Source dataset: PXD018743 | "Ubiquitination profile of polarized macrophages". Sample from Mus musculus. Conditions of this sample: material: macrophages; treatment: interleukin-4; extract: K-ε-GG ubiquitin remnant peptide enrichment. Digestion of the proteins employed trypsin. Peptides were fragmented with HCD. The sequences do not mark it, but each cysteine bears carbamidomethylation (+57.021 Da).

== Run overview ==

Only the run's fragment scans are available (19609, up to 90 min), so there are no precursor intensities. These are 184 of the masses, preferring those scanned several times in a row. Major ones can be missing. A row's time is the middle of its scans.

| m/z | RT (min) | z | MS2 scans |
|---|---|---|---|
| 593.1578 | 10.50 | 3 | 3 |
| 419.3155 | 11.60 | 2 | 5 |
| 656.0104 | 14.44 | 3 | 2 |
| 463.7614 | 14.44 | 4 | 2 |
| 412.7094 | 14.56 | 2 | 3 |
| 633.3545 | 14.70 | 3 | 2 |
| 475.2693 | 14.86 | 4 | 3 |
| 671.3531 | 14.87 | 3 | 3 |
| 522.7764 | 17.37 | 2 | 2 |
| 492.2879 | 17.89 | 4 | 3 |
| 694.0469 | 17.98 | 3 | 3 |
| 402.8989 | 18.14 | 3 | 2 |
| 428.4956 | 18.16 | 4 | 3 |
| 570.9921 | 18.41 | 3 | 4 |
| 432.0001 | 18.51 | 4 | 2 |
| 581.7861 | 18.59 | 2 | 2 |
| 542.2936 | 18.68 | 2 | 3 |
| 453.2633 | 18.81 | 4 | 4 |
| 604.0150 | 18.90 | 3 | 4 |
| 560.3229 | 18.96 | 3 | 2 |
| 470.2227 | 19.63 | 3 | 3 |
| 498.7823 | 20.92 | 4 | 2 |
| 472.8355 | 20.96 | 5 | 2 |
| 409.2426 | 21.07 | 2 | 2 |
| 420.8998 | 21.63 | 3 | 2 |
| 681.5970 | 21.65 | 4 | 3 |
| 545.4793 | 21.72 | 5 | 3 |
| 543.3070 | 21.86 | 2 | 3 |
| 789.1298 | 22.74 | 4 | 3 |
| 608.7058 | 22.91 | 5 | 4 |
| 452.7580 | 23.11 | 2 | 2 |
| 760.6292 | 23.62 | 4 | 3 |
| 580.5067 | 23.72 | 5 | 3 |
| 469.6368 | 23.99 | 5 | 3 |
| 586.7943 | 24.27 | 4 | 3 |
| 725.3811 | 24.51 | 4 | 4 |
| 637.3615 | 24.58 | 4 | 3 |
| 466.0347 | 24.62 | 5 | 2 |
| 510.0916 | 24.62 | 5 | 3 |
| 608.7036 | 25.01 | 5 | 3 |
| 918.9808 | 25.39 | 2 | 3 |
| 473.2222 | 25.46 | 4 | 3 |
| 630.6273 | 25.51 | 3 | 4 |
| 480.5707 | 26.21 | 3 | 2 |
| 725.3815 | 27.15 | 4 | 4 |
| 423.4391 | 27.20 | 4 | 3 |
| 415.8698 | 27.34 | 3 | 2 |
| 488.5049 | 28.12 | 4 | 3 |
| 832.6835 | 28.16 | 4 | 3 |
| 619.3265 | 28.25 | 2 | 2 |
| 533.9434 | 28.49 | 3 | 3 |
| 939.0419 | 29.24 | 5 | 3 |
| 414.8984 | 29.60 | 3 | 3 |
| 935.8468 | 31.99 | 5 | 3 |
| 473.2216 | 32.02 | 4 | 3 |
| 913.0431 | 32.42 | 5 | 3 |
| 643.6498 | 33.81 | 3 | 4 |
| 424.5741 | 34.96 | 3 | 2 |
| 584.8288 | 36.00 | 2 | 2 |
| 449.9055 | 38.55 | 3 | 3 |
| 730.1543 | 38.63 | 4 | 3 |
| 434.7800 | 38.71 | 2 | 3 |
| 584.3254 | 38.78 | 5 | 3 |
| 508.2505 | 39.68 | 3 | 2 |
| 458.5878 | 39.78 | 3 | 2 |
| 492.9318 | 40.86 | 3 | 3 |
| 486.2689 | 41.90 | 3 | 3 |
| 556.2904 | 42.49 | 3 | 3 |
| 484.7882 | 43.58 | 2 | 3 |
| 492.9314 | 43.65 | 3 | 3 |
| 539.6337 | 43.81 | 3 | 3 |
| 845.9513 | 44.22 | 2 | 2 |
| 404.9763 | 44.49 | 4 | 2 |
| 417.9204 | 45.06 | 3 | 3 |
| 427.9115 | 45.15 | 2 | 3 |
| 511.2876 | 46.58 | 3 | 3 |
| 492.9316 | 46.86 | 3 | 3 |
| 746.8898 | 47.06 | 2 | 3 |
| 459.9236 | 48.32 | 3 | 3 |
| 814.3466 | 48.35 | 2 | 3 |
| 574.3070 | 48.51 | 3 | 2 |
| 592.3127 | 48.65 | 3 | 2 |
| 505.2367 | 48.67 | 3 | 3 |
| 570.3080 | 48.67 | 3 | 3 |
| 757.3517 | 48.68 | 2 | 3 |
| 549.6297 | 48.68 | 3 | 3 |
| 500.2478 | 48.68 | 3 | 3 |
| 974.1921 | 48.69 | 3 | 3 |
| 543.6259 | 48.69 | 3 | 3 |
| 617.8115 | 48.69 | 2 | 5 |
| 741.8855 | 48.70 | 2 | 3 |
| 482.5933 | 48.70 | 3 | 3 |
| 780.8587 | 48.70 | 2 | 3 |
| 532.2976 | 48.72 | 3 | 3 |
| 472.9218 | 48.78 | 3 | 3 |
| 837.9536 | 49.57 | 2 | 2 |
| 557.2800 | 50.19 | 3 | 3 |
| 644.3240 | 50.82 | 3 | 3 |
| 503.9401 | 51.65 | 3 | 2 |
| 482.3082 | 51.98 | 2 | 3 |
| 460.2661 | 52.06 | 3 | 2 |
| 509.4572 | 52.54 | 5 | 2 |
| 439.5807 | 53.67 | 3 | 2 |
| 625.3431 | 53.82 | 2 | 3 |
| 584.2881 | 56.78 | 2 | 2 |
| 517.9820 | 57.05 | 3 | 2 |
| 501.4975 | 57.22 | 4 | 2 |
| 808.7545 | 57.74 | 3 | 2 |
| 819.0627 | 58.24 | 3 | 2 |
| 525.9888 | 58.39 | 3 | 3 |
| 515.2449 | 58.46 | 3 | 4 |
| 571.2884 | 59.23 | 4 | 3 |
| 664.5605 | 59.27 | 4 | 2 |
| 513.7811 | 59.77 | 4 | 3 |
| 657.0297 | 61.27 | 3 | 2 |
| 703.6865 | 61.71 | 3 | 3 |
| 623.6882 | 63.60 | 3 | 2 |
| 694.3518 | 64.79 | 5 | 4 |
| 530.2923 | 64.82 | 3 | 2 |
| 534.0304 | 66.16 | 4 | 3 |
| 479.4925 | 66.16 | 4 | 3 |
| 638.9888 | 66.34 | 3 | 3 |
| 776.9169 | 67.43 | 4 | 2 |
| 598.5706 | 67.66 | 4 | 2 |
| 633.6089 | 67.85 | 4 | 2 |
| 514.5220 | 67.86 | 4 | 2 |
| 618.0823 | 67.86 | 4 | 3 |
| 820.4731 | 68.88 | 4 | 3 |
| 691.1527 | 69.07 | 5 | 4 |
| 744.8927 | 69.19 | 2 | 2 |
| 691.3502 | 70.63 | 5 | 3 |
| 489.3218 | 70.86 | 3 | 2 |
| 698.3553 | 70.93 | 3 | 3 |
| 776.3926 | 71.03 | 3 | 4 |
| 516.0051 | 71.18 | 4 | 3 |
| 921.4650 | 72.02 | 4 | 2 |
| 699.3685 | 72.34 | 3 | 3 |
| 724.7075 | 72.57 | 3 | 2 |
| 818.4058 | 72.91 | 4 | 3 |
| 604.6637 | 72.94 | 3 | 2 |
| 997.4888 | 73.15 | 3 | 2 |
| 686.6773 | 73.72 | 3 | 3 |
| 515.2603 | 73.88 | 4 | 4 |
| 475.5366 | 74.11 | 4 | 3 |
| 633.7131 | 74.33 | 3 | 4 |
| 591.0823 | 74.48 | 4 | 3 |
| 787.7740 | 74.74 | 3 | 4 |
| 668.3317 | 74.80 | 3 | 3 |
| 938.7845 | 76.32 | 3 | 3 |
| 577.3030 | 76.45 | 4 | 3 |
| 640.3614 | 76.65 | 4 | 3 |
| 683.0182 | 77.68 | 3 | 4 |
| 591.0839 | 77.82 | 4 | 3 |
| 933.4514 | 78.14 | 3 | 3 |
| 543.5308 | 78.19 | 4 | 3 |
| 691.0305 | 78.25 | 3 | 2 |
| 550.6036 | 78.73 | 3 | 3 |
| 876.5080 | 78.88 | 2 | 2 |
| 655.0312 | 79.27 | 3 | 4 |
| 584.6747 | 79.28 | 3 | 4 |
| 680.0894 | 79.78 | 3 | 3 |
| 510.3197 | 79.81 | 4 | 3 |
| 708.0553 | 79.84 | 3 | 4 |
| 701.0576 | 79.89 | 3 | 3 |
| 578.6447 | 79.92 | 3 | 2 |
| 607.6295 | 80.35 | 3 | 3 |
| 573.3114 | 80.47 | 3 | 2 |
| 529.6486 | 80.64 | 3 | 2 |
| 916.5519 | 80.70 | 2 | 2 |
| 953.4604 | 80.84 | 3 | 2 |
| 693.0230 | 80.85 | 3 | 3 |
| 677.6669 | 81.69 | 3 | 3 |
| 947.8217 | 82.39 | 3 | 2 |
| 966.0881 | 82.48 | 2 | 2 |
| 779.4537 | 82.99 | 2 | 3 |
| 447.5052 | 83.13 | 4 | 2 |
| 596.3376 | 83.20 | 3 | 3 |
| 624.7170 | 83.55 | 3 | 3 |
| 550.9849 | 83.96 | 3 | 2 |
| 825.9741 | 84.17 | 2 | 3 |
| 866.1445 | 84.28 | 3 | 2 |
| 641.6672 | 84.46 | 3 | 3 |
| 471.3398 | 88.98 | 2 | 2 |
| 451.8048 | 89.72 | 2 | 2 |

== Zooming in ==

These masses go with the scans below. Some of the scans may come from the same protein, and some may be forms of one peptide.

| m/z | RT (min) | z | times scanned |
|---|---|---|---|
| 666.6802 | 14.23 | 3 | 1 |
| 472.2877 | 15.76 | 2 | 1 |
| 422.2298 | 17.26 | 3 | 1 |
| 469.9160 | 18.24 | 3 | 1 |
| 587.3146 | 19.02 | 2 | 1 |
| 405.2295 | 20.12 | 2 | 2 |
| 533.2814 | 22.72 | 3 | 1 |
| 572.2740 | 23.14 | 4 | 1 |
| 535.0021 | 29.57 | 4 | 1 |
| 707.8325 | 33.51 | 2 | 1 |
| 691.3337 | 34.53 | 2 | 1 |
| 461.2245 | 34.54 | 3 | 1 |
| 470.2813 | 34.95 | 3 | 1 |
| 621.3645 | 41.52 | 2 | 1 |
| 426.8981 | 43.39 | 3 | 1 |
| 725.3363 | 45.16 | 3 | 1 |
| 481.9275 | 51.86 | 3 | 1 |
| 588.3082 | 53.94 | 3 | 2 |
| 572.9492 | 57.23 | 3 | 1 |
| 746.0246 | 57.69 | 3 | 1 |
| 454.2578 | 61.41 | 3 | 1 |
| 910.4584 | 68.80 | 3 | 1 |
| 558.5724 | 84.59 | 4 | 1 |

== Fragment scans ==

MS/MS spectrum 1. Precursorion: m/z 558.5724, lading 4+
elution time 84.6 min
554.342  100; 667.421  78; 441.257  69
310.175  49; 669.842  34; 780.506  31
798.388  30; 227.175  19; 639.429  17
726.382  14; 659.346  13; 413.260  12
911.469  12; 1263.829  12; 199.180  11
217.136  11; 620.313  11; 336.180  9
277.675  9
Sequence: RGQVLILLVEQALHVHDYK
ID confidence: firm
Protein: Neuroblastoma amplified sequence (Nbas, E9Q411)
Explained peaks: int. LI-28 at 199.180, int. LI at 227.175, b5^2 at 277.675, y2 at 310.175, a4 at 413.260, b4 at 441.257, b5 at 554.342, y10^2 at 620.313, a6 at 639.429, b6 at 667.421, y11^2 at 669.842, y12^2 at 726.382, b7 at 780.506, y6 at 798.388, y7 at 911.469

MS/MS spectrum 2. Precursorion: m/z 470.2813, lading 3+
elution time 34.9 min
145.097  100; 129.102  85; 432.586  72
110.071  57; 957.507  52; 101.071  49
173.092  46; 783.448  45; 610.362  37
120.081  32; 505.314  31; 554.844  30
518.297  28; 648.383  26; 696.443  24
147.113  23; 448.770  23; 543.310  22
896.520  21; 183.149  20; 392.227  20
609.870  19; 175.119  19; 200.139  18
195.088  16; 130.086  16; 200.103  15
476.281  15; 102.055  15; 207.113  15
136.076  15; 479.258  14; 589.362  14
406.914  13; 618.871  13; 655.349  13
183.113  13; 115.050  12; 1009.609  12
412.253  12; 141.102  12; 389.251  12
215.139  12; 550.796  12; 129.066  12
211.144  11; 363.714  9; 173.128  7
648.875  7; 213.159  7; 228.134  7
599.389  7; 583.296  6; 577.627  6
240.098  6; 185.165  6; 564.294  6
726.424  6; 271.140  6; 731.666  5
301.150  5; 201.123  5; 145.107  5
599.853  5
Sequence: TAQVLIGHISK[GG]K
ID confidence: firm
Protein: General transcription factor 3C polypeptide 4 (Gtf3c4, Q8BMQ2)
Explained peaks: Imm-Q at 101.071, Imm-H at 110.071, y1-18 at 129.102, y1-17 at 130.086, a2 at 145.097, y1 at 147.113, b2 at 173.092, int. IS-28 at 173.128, int. IS-18 at 183.113, int. VL-28 at 185.165, int. GH at 195.088, int. AQ at 200.103, int. QV-28 at 200.139, int. IS at 201.123, int. VL at 213.159, int. QV at 228.134, b3 at 301.150, y5^2 at 363.714, y2 at 389.251, y6^2 at 392.227, int. AQVL at 412.253, y7^2 at 448.770, y3 at 476.281, y8^2 at 505.314, y9^2 at 554.844, y4 at 589.362, y10-18^2 at 609.870, y10-17^2 at 610.362, y10^2 at 618.871, y5 at 726.424, y6 at 783.448, y7 at 896.520, y8 at 1009.609

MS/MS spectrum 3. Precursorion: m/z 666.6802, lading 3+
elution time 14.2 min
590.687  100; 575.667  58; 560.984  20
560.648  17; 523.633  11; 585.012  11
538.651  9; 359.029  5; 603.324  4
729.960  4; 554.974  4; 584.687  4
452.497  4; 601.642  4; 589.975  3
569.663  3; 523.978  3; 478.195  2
Sequence: unknown

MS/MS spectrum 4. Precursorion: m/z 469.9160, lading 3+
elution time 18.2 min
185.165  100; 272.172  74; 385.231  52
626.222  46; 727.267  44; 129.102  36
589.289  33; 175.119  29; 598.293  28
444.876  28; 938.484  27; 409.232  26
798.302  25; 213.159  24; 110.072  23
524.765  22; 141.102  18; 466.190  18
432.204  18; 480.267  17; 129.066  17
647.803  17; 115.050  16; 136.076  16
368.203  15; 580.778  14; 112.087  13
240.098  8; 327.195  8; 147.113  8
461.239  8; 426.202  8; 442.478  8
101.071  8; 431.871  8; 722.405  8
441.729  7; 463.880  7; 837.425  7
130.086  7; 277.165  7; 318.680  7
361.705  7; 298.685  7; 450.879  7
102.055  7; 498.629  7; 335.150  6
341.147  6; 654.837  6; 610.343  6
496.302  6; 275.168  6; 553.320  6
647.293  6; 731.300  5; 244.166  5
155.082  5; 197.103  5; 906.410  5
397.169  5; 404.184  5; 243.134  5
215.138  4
Sequence: VIEQTDK[GG]AHPR
ID confidence: firm
Protein: Hypoxia-inducible factor 1-alpha (Hif1a, Q61221)
Explained peaks: Imm-Q at 101.071, Imm-E at 102.055, Imm-H at 110.072, Imm-R-17 at 112.087, y1 at 175.119, a2 at 185.165, b2 at 213.159, int. IE-28 at 215.138, int. IE at 243.134, y2 at 272.172, y5^2 at 361.705, y3 at 409.232, y4 at 480.267, y8-18^2 at 524.765, y9-18^2 at 589.289, y9^2 at 598.293, y10^2 at 654.837, y5 at 722.405, y6 at 837.425, y7 at 938.484

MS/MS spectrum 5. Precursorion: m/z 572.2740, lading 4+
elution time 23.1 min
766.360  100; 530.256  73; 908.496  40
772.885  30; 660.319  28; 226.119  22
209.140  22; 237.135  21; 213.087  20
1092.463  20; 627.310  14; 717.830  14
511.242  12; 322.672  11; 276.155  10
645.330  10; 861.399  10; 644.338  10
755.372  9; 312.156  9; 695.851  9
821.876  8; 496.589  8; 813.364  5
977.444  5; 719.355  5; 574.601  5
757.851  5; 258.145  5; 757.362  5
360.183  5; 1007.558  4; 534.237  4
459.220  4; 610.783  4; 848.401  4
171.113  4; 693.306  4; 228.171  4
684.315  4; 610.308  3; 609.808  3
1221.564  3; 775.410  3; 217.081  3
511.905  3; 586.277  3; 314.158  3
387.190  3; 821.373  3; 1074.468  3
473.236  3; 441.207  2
Sequence: K[GG]TDAPQPDVKDEEGKEEEK
ID confidence: firm
Protein: Calnexin (Canx, P35564)
Explained peaks: int. PD at 213.087, int. TD at 217.081, int. PQ at 226.119, int. VK at 228.171, y2-18 at 258.145, y2 at 276.155, int. PDV at 312.156, b5^2 at 314.158, y6^2 at 360.183, y3-18 at 387.190, b3-18 at 441.207, b3 at 459.220, y13^3 at 511.242, b4 at 530.256, y4 at 534.237, y15^3 at 586.277, y10^2 at 610.783, b5 at 627.310, y11^2 at 660.319, int. PDVKDE at 684.315, y12^2 at 717.830, y6 at 719.355, b6 at 755.372, y13-18^2 at 757.362, y13-17^2 at 757.851, y13^2 at 766.360, y14-18^2 at 821.373, y14-17^2 at 821.876, y7 at 848.401, y8 at 977.444, y9-18 at 1074.468, y9 at 1092.463

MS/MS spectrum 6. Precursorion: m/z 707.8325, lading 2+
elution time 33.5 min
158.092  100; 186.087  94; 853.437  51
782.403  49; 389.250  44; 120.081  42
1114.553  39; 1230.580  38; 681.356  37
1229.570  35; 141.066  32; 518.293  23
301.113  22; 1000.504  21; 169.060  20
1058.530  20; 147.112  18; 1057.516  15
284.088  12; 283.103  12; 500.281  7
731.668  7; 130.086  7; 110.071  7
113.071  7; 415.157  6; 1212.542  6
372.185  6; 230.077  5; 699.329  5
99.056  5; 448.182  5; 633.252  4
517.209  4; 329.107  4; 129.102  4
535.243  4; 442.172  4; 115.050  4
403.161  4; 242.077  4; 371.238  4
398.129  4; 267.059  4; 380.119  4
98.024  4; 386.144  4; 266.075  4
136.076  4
Sequence: NADGGFATYEK[GG]K
ID confidence: firm
Protein: Lanosterol synthase (Lss, Q8BLN5)
Explained peaks: int. GG at 115.050, Imm-F at 120.081, y1-18 at 129.102, y1-17 at 130.086, Imm-Y at 136.076, y1 at 147.112, a2 at 158.092, b2-17 at 169.060, b2 at 186.087, int. DGG at 230.077, b3-18 at 283.103, b3-17 at 284.088, b3 at 301.113, y2-18 at 371.238, int. EK[GG] at 372.185, y2 at 389.250, b5-17 at 398.129, b5 at 415.157, y3-18 at 500.281, y3 at 518.293, b7 at 633.252, y4 at 681.356, parent-17^2 at 699.329, y5 at 782.403, y6 at 853.437, y7 at 1000.504, y8 at 1057.516, y9 at 1114.553, y10-17 at 1212.542, y10 at 1229.570, y10 isotope at 1230.580

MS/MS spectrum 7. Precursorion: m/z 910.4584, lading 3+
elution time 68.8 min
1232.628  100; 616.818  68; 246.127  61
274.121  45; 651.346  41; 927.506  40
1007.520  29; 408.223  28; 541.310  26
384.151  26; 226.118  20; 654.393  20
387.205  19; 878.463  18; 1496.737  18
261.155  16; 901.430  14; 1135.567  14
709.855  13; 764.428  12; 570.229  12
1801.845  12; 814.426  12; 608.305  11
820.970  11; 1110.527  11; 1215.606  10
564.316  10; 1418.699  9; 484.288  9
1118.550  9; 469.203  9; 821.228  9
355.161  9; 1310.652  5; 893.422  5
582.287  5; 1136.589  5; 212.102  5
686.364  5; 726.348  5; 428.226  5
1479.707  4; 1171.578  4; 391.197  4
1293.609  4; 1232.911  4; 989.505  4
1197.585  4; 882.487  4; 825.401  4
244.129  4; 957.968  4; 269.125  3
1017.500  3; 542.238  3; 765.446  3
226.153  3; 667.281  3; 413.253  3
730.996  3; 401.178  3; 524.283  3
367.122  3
Sequence: CLLGK[GG]QLPNGDWPQENISGVFNK via the M+1 peak
ID confidence: firm
Protein: Lanosterol synthase (Lss, Q8BLN5)
Explained peaks: int. PN at 212.102, int. PQ at 226.118, y2-17 at 244.129, a2 at 246.127, y2 at 261.155, int. PNG at 269.125, b2 at 274.121, int. PQE at 355.161, int. PNGD at 384.151, b3 at 387.205, y3-17 at 391.197, y3 at 408.223, int. LGK[GG] at 413.253, int. GK[GG]Q at 428.226, int. PQEN at 469.203, int. K[GG]QL at 484.288, int. LGK[GG]Q at 541.310, y5 at 564.316, int. PNGDW at 570.229, int. PQENI at 582.287, y11-17^2 at 608.305, y11^2 at 616.818, y6 at 651.346, int. PNGDWP at 667.281, b5 at 686.364, y12^2 at 709.855, y7 at 764.428, b6 at 814.426, y8 at 878.463, y16^2 at 901.430, b7 at 927.506, y17^2 at 957.968, y9-18 at 989.505, y9 at 1007.520, y10-17 at 1118.550, y10 at 1135.567, y20^2 at 1171.578, y11-17 at 1215.606, y11 at 1232.628, b11-17 at 1293.609, b11 at 1310.652, y12 at 1418.699, b12-17 at 1479.707, b12 at 1496.737, y16 at 1801.845

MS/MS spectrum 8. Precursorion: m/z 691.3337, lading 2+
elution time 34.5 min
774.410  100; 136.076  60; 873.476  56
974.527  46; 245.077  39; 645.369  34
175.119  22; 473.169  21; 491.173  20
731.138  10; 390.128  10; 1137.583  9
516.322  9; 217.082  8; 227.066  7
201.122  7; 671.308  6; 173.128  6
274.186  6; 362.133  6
Sequence: EDYTVEEK[GG]VR
ID confidence: firm
Protein: E3 ubiquitin-protein ligase RNF115 (Rnf115, Q9D0C1)
Explained peaks: Imm-Y at 136.076, int. TV-28 at 173.128, y1 at 175.119, int. TV at 201.122, a2 at 217.082, b2-18 at 227.066, b2 at 245.077, y2 at 274.186, b3-18 at 390.128, b4-18 at 491.173, y3 at 516.322, y4 at 645.369, y5 at 774.410, y6 at 873.476, y7 at 974.527, y8 at 1137.583

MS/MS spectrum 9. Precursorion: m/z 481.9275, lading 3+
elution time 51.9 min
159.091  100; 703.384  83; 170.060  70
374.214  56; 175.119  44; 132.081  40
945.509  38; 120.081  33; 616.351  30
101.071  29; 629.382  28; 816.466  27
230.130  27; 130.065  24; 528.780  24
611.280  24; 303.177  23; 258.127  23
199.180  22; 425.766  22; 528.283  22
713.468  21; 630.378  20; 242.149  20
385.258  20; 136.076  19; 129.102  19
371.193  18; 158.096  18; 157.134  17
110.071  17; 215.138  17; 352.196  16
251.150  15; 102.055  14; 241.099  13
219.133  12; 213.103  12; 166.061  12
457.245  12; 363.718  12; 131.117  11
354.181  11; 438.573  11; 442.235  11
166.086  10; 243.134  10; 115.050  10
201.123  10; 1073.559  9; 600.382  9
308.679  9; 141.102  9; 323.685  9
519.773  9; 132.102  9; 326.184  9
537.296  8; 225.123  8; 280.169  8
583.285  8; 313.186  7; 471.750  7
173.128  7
Sequence: WALQELSK[GG]AQR
ID confidence: firm
Protein: HAUS augmin-like complex subunit 4 (Haus4, Q8BFT2)
Explained peaks: Imm-Q at 101.071, Imm-E at 102.055, Imm-W at 159.091, int. LS-28 at 173.128, y1 at 175.119, int. LS at 201.123, int. EL-28 at 215.138, int. EL-18 at 225.123, a2 at 230.130, int. LQ at 242.149, int. EL at 243.134, y2 at 303.177, y4^2 at 308.679, int. ALQ at 313.186, y5^2 at 352.196, int. LQE at 371.193, y3 at 374.214, y8-18^2 at 528.283, y8-18^2 isotope at 528.780, b5-17 at 611.280, y4 at 616.351, y5 at 703.384, y6 at 816.466, y7 at 945.509, y8 at 1073.559

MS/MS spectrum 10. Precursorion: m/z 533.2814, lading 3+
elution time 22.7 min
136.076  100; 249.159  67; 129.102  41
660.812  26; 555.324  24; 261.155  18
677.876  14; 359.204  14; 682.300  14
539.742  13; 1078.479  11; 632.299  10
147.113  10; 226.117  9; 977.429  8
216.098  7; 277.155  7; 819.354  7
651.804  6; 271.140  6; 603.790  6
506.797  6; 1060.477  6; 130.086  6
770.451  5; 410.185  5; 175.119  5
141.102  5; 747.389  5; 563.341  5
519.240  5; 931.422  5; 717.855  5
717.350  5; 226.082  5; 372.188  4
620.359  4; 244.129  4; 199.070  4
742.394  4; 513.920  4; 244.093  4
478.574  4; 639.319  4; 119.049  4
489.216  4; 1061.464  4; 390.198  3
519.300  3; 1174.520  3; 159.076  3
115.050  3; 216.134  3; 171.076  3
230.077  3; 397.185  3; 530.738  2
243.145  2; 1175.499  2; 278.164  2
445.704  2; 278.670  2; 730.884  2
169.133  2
Sequence: NEDNLK[GG]SKPVPSR
ID confidence: good
Protein: Protein FAM234A (Fam234a, Q8C0Z1)
Explained peaks: y1 at 175.119, a2 at 216.098, b2-18 at 226.082, b2 at 244.093, y5^2 at 278.164, y3 at 359.204, y8^2 at 506.797, y5 at 555.324, y9^2 at 563.341, y10^2 at 620.359, y11^2 at 677.876, y12^2 at 742.394, y7 at 770.451

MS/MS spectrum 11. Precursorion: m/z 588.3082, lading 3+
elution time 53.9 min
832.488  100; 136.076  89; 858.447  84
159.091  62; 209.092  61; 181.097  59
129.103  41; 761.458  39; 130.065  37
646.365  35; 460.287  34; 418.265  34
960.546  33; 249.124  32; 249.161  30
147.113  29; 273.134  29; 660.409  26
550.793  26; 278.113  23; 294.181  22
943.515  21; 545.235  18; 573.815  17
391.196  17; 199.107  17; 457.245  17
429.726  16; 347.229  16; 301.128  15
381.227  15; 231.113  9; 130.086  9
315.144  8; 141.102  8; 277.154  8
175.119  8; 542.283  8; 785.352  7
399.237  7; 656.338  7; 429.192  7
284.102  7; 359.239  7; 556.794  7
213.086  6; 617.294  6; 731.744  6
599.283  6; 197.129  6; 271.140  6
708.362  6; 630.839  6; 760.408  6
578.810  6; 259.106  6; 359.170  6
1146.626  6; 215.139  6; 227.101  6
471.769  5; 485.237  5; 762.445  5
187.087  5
Sequence: EPLYNWQATK[GG]ASLK
ID confidence: firm
Protein: BTB/POZ domain-containing protein 1 (Btbd1, P58544)
Explained peaks: y1-18 at 129.103, y1-17 at 130.086, Imm-Y at 136.076, y1 at 147.113, Imm-W at 159.091, a2 at 199.107, b2-18 at 209.092, b2 at 227.101, int. LY-28 at 249.161, int. NW-28 at 273.134, int. LY at 277.154, int. YN at 278.113, int. NW at 301.128, int. WQ at 315.144, y3 at 347.229, y6^2 at 381.227, int. LYN at 391.196, y4 at 418.265, y8-18^2 at 471.769, b4-18 at 485.237, y9^2 at 573.815, b5-18 at 599.283, b5 at 617.294, y10^2 at 630.839, y5 at 660.409, y12-17^2 at 760.408, y6 at 761.458, b6-18 at 785.352, y7 at 832.488, y8-17 at 943.515, y8 at 960.546, y9 at 1146.626

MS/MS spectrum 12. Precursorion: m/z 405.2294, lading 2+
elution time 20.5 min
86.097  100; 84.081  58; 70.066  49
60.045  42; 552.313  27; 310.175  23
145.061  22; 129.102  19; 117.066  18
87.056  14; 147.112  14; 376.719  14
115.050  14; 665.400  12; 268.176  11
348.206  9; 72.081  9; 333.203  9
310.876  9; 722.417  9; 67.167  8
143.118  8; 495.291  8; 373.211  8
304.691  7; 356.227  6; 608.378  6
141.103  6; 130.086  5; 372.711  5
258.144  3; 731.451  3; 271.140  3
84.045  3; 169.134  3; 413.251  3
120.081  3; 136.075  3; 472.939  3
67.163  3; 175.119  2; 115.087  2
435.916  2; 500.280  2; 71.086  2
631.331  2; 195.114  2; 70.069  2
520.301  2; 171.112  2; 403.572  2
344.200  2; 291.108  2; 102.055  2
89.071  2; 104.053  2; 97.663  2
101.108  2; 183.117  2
Sequence: no peptide assigned

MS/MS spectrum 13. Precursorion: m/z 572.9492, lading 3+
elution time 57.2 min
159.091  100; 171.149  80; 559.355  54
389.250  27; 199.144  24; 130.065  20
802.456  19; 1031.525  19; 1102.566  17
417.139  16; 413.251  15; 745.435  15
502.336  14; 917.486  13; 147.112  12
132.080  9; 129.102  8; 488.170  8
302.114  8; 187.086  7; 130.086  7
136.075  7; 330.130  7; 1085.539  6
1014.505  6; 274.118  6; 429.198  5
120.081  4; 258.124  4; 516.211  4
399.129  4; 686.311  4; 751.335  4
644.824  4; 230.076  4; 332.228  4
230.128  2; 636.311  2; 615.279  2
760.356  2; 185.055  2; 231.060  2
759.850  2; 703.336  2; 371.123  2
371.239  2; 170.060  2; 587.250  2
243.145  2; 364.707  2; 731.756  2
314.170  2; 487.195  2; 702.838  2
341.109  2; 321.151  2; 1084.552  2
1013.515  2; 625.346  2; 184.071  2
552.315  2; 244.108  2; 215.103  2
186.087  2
Sequence: VVDDWANDGWGLK[GG]K
ID confidence: firm
Protein: Calnexin (Canx, P35564)
Explained peaks: y1-18 at 129.102, y1-17 at 130.086, y1 at 147.112, Imm-W at 159.091, a2 at 171.149, int. AN at 186.087, b2 at 199.144, int. VD at 215.103, int. ND at 230.076, int. WA-28 at 230.128, int. DD at 231.060, int. GW at 244.108, int. WA at 258.124, int. DW-28 at 274.118, int. DW at 302.114, b3 at 314.170, int. VDD at 330.130, y5-17^2 at 364.707, y2-18 at 371.239, y2 at 389.250, int. GLK[GG] at 413.251, int. DDW at 417.139, b4 at 429.198, int. DWAN at 487.195, y3 at 502.336, int. VDDW at 516.211, y4 at 559.355, b5 at 615.279, y10-17^2 at 636.311, y10^2 at 644.824, b6 at 686.311, y5 at 745.435, y12-17^2 at 751.335, y12^2 at 759.850, y12^2 isotope at 760.356, y6 at 802.456, y7 at 917.486, y8-18 at 1013.515, y8-17 at 1014.505, y8 at 1031.525, y9-18 at 1084.552, y9-17 at 1085.539, y9 at 1102.566

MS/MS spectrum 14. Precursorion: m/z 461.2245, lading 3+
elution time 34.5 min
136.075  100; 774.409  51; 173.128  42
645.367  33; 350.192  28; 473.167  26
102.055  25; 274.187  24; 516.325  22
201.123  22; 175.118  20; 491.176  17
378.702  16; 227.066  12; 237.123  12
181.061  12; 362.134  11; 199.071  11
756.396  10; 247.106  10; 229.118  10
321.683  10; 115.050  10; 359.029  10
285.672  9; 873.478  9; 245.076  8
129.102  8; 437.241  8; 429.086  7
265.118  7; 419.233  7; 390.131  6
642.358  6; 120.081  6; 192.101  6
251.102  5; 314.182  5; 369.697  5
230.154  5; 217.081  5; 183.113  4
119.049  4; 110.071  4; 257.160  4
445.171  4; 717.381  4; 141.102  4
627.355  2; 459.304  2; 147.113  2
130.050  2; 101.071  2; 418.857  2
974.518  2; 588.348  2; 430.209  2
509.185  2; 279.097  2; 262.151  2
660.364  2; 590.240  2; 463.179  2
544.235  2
Same neutral mass as scan 8, in a different charge state and at about the same time. The peaks in common include scan 8's b2, y1, y2, y3, y4, y5, y6 and y7.
Sequence: EDYTVEEK[GG]VR
ID confidence: firm
Protein: E3 ubiquitin-protein ligase RNF115 (Rnf115, Q9D0C1)
Explained peaks: a1 at 102.055, Imm-Y at 136.075, int. TV-28 at 173.128, y1 at 175.118, int. TV-18 at 183.113, int. TV at 201.123, a2 at 217.081, b2-18 at 227.066, int. VE at 229.118, int. YT-28 at 237.123, b2 at 245.076, int. YT-18 at 247.106, int. DY-28 at 251.102, y2-17 at 257.160, int. YT at 265.118, y2 at 274.187, int. DY at 279.097, y4-18^2 at 314.182, y5-18^2 at 378.702, b3-18 at 390.131, y6^2 at 437.241, b4-18 at 491.176, b4 at 509.185, y3 at 516.325, b5-18 at 590.240, y4-18 at 627.355, y4 at 645.367, y5-18 at 756.396, y5 at 774.409, y6 at 873.478, y7 at 974.518

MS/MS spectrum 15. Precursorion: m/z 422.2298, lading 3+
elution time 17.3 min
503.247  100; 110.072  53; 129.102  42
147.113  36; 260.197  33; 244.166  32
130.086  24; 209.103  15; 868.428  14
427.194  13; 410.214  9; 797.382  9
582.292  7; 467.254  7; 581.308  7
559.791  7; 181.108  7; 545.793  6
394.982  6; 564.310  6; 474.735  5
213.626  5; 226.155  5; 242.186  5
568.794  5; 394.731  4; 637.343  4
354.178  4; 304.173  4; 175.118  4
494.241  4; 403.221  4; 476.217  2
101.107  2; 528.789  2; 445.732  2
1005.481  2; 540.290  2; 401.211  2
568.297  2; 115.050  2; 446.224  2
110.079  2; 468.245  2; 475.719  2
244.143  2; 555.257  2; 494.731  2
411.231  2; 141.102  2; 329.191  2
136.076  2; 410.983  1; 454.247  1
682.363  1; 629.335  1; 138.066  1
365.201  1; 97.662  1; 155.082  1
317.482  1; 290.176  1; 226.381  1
Sequence: HAK[GG]RPDADLK
ID confidence: firm
Protein: Calnexin (Canx, P35564)
Explained peaks: Imm-K at 101.107, Imm-H at 110.072, y1-18 at 129.102, y1-17 at 130.086, y1 at 147.113, a2 at 181.108, b2 at 209.103, y2-18 at 242.186, y2 at 260.197, b4^2 at 304.173, b6-18^2 at 401.211, b6^2 at 410.214, b7^2 at 445.732, b8-18^2 at 494.241, b8-17^2 at 494.731, b8^2 at 503.247, y8^2 at 528.789, b9^2 at 559.791, y9^2 at 564.310, b8 at 1005.481

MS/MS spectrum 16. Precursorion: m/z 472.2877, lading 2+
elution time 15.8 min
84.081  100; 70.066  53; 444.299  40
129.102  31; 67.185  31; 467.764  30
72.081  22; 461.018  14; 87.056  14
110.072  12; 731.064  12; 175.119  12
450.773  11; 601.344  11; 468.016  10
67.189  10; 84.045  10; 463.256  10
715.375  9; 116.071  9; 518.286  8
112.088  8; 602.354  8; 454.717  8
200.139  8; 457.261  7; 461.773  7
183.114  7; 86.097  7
Sequence: unknown

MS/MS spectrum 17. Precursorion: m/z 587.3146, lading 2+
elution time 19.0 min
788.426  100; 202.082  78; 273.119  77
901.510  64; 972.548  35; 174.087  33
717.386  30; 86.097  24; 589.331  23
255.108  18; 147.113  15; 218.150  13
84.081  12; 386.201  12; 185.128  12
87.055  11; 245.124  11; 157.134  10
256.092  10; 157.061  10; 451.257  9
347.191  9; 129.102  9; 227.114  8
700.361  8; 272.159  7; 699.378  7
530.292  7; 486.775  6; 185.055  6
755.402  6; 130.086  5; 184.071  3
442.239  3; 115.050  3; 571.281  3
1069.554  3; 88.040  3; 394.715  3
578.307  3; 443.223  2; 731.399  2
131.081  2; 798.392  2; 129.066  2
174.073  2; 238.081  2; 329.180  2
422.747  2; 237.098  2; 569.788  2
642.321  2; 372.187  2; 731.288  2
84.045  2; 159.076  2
Sequence: SNAAAAALDK[GG]K
ID confidence: good
Protein: Myosin-6 (Myh6, Q02566) (or a close relative)
Explained peaks: Imm-K-17 at 84.081, Imm-L/I at 86.097, Imm-N at 87.055, Imm-D at 88.040, y1-18 at 129.102, y1-17 at 130.086, y1 at 147.113, int. AL-28 at 157.134, a2 at 174.087, b2-18 at 184.071, b2-17 at 185.055, int. AL at 185.128, b2 at 202.082, a3 at 245.124, b3-18 at 255.108, b3-17 at 256.092, b3 at 273.119, y8^2 at 451.257, y9^2 at 486.775, parent-18^2 at 578.307, y8 at 901.510, y9 at 972.548, y10-17 at 1069.554

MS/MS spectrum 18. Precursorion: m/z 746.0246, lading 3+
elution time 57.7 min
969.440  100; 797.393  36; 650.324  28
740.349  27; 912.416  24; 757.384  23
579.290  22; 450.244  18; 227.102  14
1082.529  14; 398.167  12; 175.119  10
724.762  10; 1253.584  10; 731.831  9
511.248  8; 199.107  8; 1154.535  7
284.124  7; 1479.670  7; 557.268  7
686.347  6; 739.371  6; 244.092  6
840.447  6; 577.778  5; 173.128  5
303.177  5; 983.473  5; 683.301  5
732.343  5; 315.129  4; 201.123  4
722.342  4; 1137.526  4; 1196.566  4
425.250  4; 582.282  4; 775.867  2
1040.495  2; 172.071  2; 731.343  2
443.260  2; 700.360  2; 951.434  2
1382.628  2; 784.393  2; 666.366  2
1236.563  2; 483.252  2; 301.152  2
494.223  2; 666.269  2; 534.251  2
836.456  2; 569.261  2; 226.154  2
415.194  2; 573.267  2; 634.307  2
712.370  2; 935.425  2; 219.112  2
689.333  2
Sequence: LSK[GG]NEAPEGNLGDFAEFQR
ID confidence: firm
Protein: General transcription factor 3C polypeptide 4 (Gtf3c4, Q8BMQ2)
Explained peaks: int. GN at 172.071, a2 at 173.128, y1 at 175.119, int. PE-28 at 199.107, b2 at 201.123, int. FA at 219.112, int. PE at 227.102, int. NE at 244.092, int. PEG at 284.124, y2 at 303.177, int. NEA at 315.129, int. PEGN at 398.167, b3-18 at 425.250, b3 at 443.260, y3 at 450.244, int. PEGNL at 511.248, int. K[GG]NEA at 557.268, b10-17^2 at 569.261, b10^2 at 577.778, y4 at 579.290, b11^2 at 634.307, y5 at 650.324, y12-17^2 at 683.301, b5 at 686.347, y13-18^2 at 731.343, y13-17^2 at 731.831, b6-18 at 739.371, y13^2 at 740.349, b6 at 757.384, y14^2 at 775.867, y6 at 797.393, y7 at 912.416, y8-18 at 951.434, y8 at 969.440, b8 at 983.473, b9 at 1040.495, y9 at 1082.529, b10-17 at 1137.526, b10 at 1154.535, y10 at 1196.566, y11-17 at 1236.563, y11 at 1253.584, y12 at 1382.628, y13 at 1479.670

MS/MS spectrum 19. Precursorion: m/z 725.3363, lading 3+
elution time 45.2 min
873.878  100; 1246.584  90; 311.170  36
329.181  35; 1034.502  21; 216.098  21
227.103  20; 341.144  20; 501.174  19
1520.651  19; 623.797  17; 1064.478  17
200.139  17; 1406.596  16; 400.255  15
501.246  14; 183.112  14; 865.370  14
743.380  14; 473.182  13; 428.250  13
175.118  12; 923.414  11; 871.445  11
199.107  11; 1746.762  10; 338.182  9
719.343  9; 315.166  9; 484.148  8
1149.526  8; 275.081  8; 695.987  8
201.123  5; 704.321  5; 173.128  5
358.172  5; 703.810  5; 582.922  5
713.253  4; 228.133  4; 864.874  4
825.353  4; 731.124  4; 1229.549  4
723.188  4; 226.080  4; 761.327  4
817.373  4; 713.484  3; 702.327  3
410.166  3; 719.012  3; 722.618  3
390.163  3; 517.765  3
Sequence: LSQVPENCPDYQK[GG]YYR
ID confidence: firm
Protein: Lanosterol synthase (Lss, Q8BLN5)
Explained peaks: a2 at 173.128, y1 at 175.118, b2-18 at 183.112, int. PE-28 at 199.107, int. QV-28 at 200.139, b2 at 201.123, int. SQ at 216.098, int. PE at 227.103, int. QV at 228.133, int. NC at 275.081, b3-18 at 311.170, int. SQV at 315.166, b3 at 329.181, y2 at 338.182, int. PEN at 341.144, a4 at 400.255, b4 at 428.250, int. PENC at 501.174, y3 at 501.246, y8^2 at 623.797, y9^2 at 703.810, int. PENCPD at 713.253, y4 at 743.380, y11^2 at 825.353, y12-18^2 at 864.874, y12-17^2 at 865.370, y5 at 871.445, y12^2 at 873.878, y13^2 at 923.414, y6 at 1034.502, y7 at 1149.526, y8-17 at 1229.549, y8 at 1246.584, y10 at 1520.651, y12 at 1746.762

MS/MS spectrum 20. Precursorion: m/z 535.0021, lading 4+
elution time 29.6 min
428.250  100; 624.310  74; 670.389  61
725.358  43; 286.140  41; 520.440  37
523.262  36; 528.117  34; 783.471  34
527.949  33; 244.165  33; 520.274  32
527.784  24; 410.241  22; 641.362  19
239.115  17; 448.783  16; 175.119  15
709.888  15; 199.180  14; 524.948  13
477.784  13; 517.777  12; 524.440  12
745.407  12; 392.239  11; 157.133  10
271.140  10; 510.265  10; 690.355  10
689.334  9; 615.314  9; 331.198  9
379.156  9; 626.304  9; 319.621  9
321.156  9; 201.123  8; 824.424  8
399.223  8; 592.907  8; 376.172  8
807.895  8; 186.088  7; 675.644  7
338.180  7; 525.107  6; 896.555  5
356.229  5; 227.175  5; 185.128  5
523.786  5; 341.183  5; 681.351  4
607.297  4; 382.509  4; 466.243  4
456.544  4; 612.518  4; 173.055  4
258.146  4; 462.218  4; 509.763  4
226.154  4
Sequence: THHDM[Oxidation]FTK[GG]GQVTTGQYR
ID confidence: firm
Protein: Hypoxia-inducible factor 1-alpha (Hif1a, Q61221)
Explained peaks: y1 at 175.119, b2 at 239.115, b5^2 at 319.621, y2-17 at 321.156, y2 at 338.180, b3 at 376.172, y3 at 466.243, y4 at 523.262, y5 at 624.310, y6 at 725.358, y7 at 824.424

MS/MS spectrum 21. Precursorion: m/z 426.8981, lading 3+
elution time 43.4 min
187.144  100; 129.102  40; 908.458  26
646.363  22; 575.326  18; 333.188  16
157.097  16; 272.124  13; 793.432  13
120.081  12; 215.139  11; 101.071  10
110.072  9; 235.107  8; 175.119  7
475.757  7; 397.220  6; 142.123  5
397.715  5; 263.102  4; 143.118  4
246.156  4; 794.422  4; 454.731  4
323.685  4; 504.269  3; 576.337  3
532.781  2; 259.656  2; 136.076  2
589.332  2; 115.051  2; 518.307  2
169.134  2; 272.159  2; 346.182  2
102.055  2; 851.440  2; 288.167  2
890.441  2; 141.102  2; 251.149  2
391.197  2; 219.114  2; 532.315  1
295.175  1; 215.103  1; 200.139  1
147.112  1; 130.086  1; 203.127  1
Sequence: TIGVDFAK[GG]SAR
ID confidence: firm
Protein: RNA-binding protein 5 (Rbm5, Q91YE7)
Explained peaks: Imm-F at 120.081, int. GV-28 at 129.102, int. GV at 157.097, y1 at 175.119, a2 at 187.144, int. VD at 215.103, b2 at 215.139, int. FA at 219.114, int. DF-28 at 235.107, y2 at 246.156, int. DF at 263.102, int. GVD at 272.124, b3 at 272.159, y4^2 at 288.167, y5^2 at 323.685, y3 at 333.188, y6^2 at 397.220, y7^2 at 454.731, y8^2 at 504.269, y9^2 at 532.781, y4 at 575.326, y5 at 646.363, y6 at 793.432, y7-18 at 890.441, y7 at 908.458

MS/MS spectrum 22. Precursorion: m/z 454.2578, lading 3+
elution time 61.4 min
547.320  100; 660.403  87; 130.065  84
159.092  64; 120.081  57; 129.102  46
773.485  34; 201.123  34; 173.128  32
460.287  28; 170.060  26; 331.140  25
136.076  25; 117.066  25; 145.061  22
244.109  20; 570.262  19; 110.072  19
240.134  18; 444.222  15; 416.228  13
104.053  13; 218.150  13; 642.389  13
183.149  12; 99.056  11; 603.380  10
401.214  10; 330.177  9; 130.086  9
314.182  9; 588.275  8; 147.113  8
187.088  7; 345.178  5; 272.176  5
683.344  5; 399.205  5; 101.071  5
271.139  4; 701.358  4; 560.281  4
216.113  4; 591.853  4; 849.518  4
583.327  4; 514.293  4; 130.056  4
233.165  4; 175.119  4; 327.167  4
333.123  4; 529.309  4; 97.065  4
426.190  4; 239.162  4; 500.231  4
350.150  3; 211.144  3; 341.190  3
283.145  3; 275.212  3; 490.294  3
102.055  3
Sequence: GSLSGWILSK[GG]AK
ID confidence: firm
Protein: Calnexin (Canx, P35564)
Explained peaks: a2 at 117.066, y1-18 at 129.102, y1-17 at 130.086, b2 at 145.061, y1 at 147.113, Imm-W at 159.092, y2-17 at 201.123, int. GW-28 at 216.113, y2 at 218.150, b3-18 at 240.134, int. GW at 244.109, int. K[GG]A at 314.182, b4-18 at 327.167, int. SK[GG] at 330.177, int. SGW at 331.140, b4 at 345.178, int. SK[GG]A at 401.214, int. LSGW at 444.222, y3 at 460.287, y4-18 at 529.309, y4 at 547.320, a6 at 560.281, b6-18 at 570.262, b6 at 588.275, y5-18 at 642.389, y5 at 660.403, b7-18 at 683.344, b7 at 701.358, y6 at 773.485

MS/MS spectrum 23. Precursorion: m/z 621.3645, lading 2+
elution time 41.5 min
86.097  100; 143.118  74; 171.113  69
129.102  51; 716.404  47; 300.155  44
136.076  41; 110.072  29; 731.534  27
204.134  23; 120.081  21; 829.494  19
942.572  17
Sequence: AVELLK[GG]AAQGK
ID confidence: firm
Protein: Protein lin-7 homolog C (Lin7c, O88952)
Explained peaks: Imm-L/I at 86.097, y1-18 at 129.102, a2 at 143.118, b2 at 171.113, y2 at 204.134, b3 at 300.155, y6 at 716.404, y7 at 829.494, y8 at 942.572

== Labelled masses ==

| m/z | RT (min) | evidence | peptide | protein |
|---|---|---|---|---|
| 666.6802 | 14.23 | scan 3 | unknown | - |
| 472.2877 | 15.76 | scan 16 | unknown | - |
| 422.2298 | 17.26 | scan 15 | HAK[GG]RPDADLK | Canx |
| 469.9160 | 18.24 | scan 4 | VIEQTDK[GG]AHPR | Hif1a |
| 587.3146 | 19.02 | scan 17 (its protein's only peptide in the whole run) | SNAAAAALDK[GG]K | Myh6 (or a close relative) (rests on one peptide) |
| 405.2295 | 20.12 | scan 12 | unknown | - |
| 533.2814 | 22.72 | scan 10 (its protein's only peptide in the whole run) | NEDNLK[GG]SKPVPSR | Fam234a (rests on one peptide) |
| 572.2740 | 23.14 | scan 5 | K[GG]TDAPQPDVKDEEGKEEEK | Canx |
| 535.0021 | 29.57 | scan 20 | THHDM[Oxidation]FTK[GG]GQVTTGQYR | Hif1a |
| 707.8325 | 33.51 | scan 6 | NADGGFATYEK[GG]K | Lss |
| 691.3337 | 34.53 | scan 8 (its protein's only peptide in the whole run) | EDYTVEEK[GG]VR | Rnf115 (rests on one peptide) |
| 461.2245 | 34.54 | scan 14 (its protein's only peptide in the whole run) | EDYTVEEK[GG]VR | Rnf115 (rests on one peptide) |
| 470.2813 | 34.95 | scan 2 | TAQVLIGHISK[GG]K | Gtf3c4 |
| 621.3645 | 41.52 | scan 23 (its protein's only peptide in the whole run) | AVELLK[GG]AAQGK | Lin7c (rests on one peptide) |
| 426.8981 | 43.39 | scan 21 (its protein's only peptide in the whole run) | TIGVDFAK[GG]SAR | Rbm5 (rests on one peptide) |
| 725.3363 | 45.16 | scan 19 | LSQVPENCPDYQK[GG]YYR | Lss |
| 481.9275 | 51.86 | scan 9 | WALQELSK[GG]AQR | Haus4 |
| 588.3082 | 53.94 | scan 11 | EPLYNWQATK[GG]ASLK | Btbd1 |
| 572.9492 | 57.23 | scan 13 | VVDDWANDGWGLK[GG]K | Canx |
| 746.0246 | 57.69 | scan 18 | LSK[GG]NEAPEGNLGDFAEFQR | Gtf3c4 |
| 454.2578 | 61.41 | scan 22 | GSLSGWILSK[GG]AK | Canx |
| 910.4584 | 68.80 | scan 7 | CLLGK[GG]QLPNGDWPQENISGVFNK via the M+1 peak | Lss |
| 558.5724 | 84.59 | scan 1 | RGQVLILLVEQALHVHDYK | Nbas |

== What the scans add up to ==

- Scans 2 and 18: 2 peptides of General transcription factor 3C polypeptide 4 (Gtf3c4, Q8BMQ2). These scans cover residues 219-237 and 721-732 of its 817 residues.
- Scans 4 and 20: 2 peptides of Hypoxia-inducible factor 1-alpha (Hif1a, Q61221). These scans cover residues 290-306 and 687-697 of its 836 residues.
- Scans 5, 13, 15 and 22: 4 peptides of Calnexin (Canx, P35564). These scans cover residues 79-90, 219-228, 447-460 and 517-535 of its 591 residues.
- Scans 6, 7 and 19: 3 peptides of Lanosterol synthase (Lss, Q8BLN5). These scans cover residues 421-436, 496-507 and 677-699 of its 733 residues.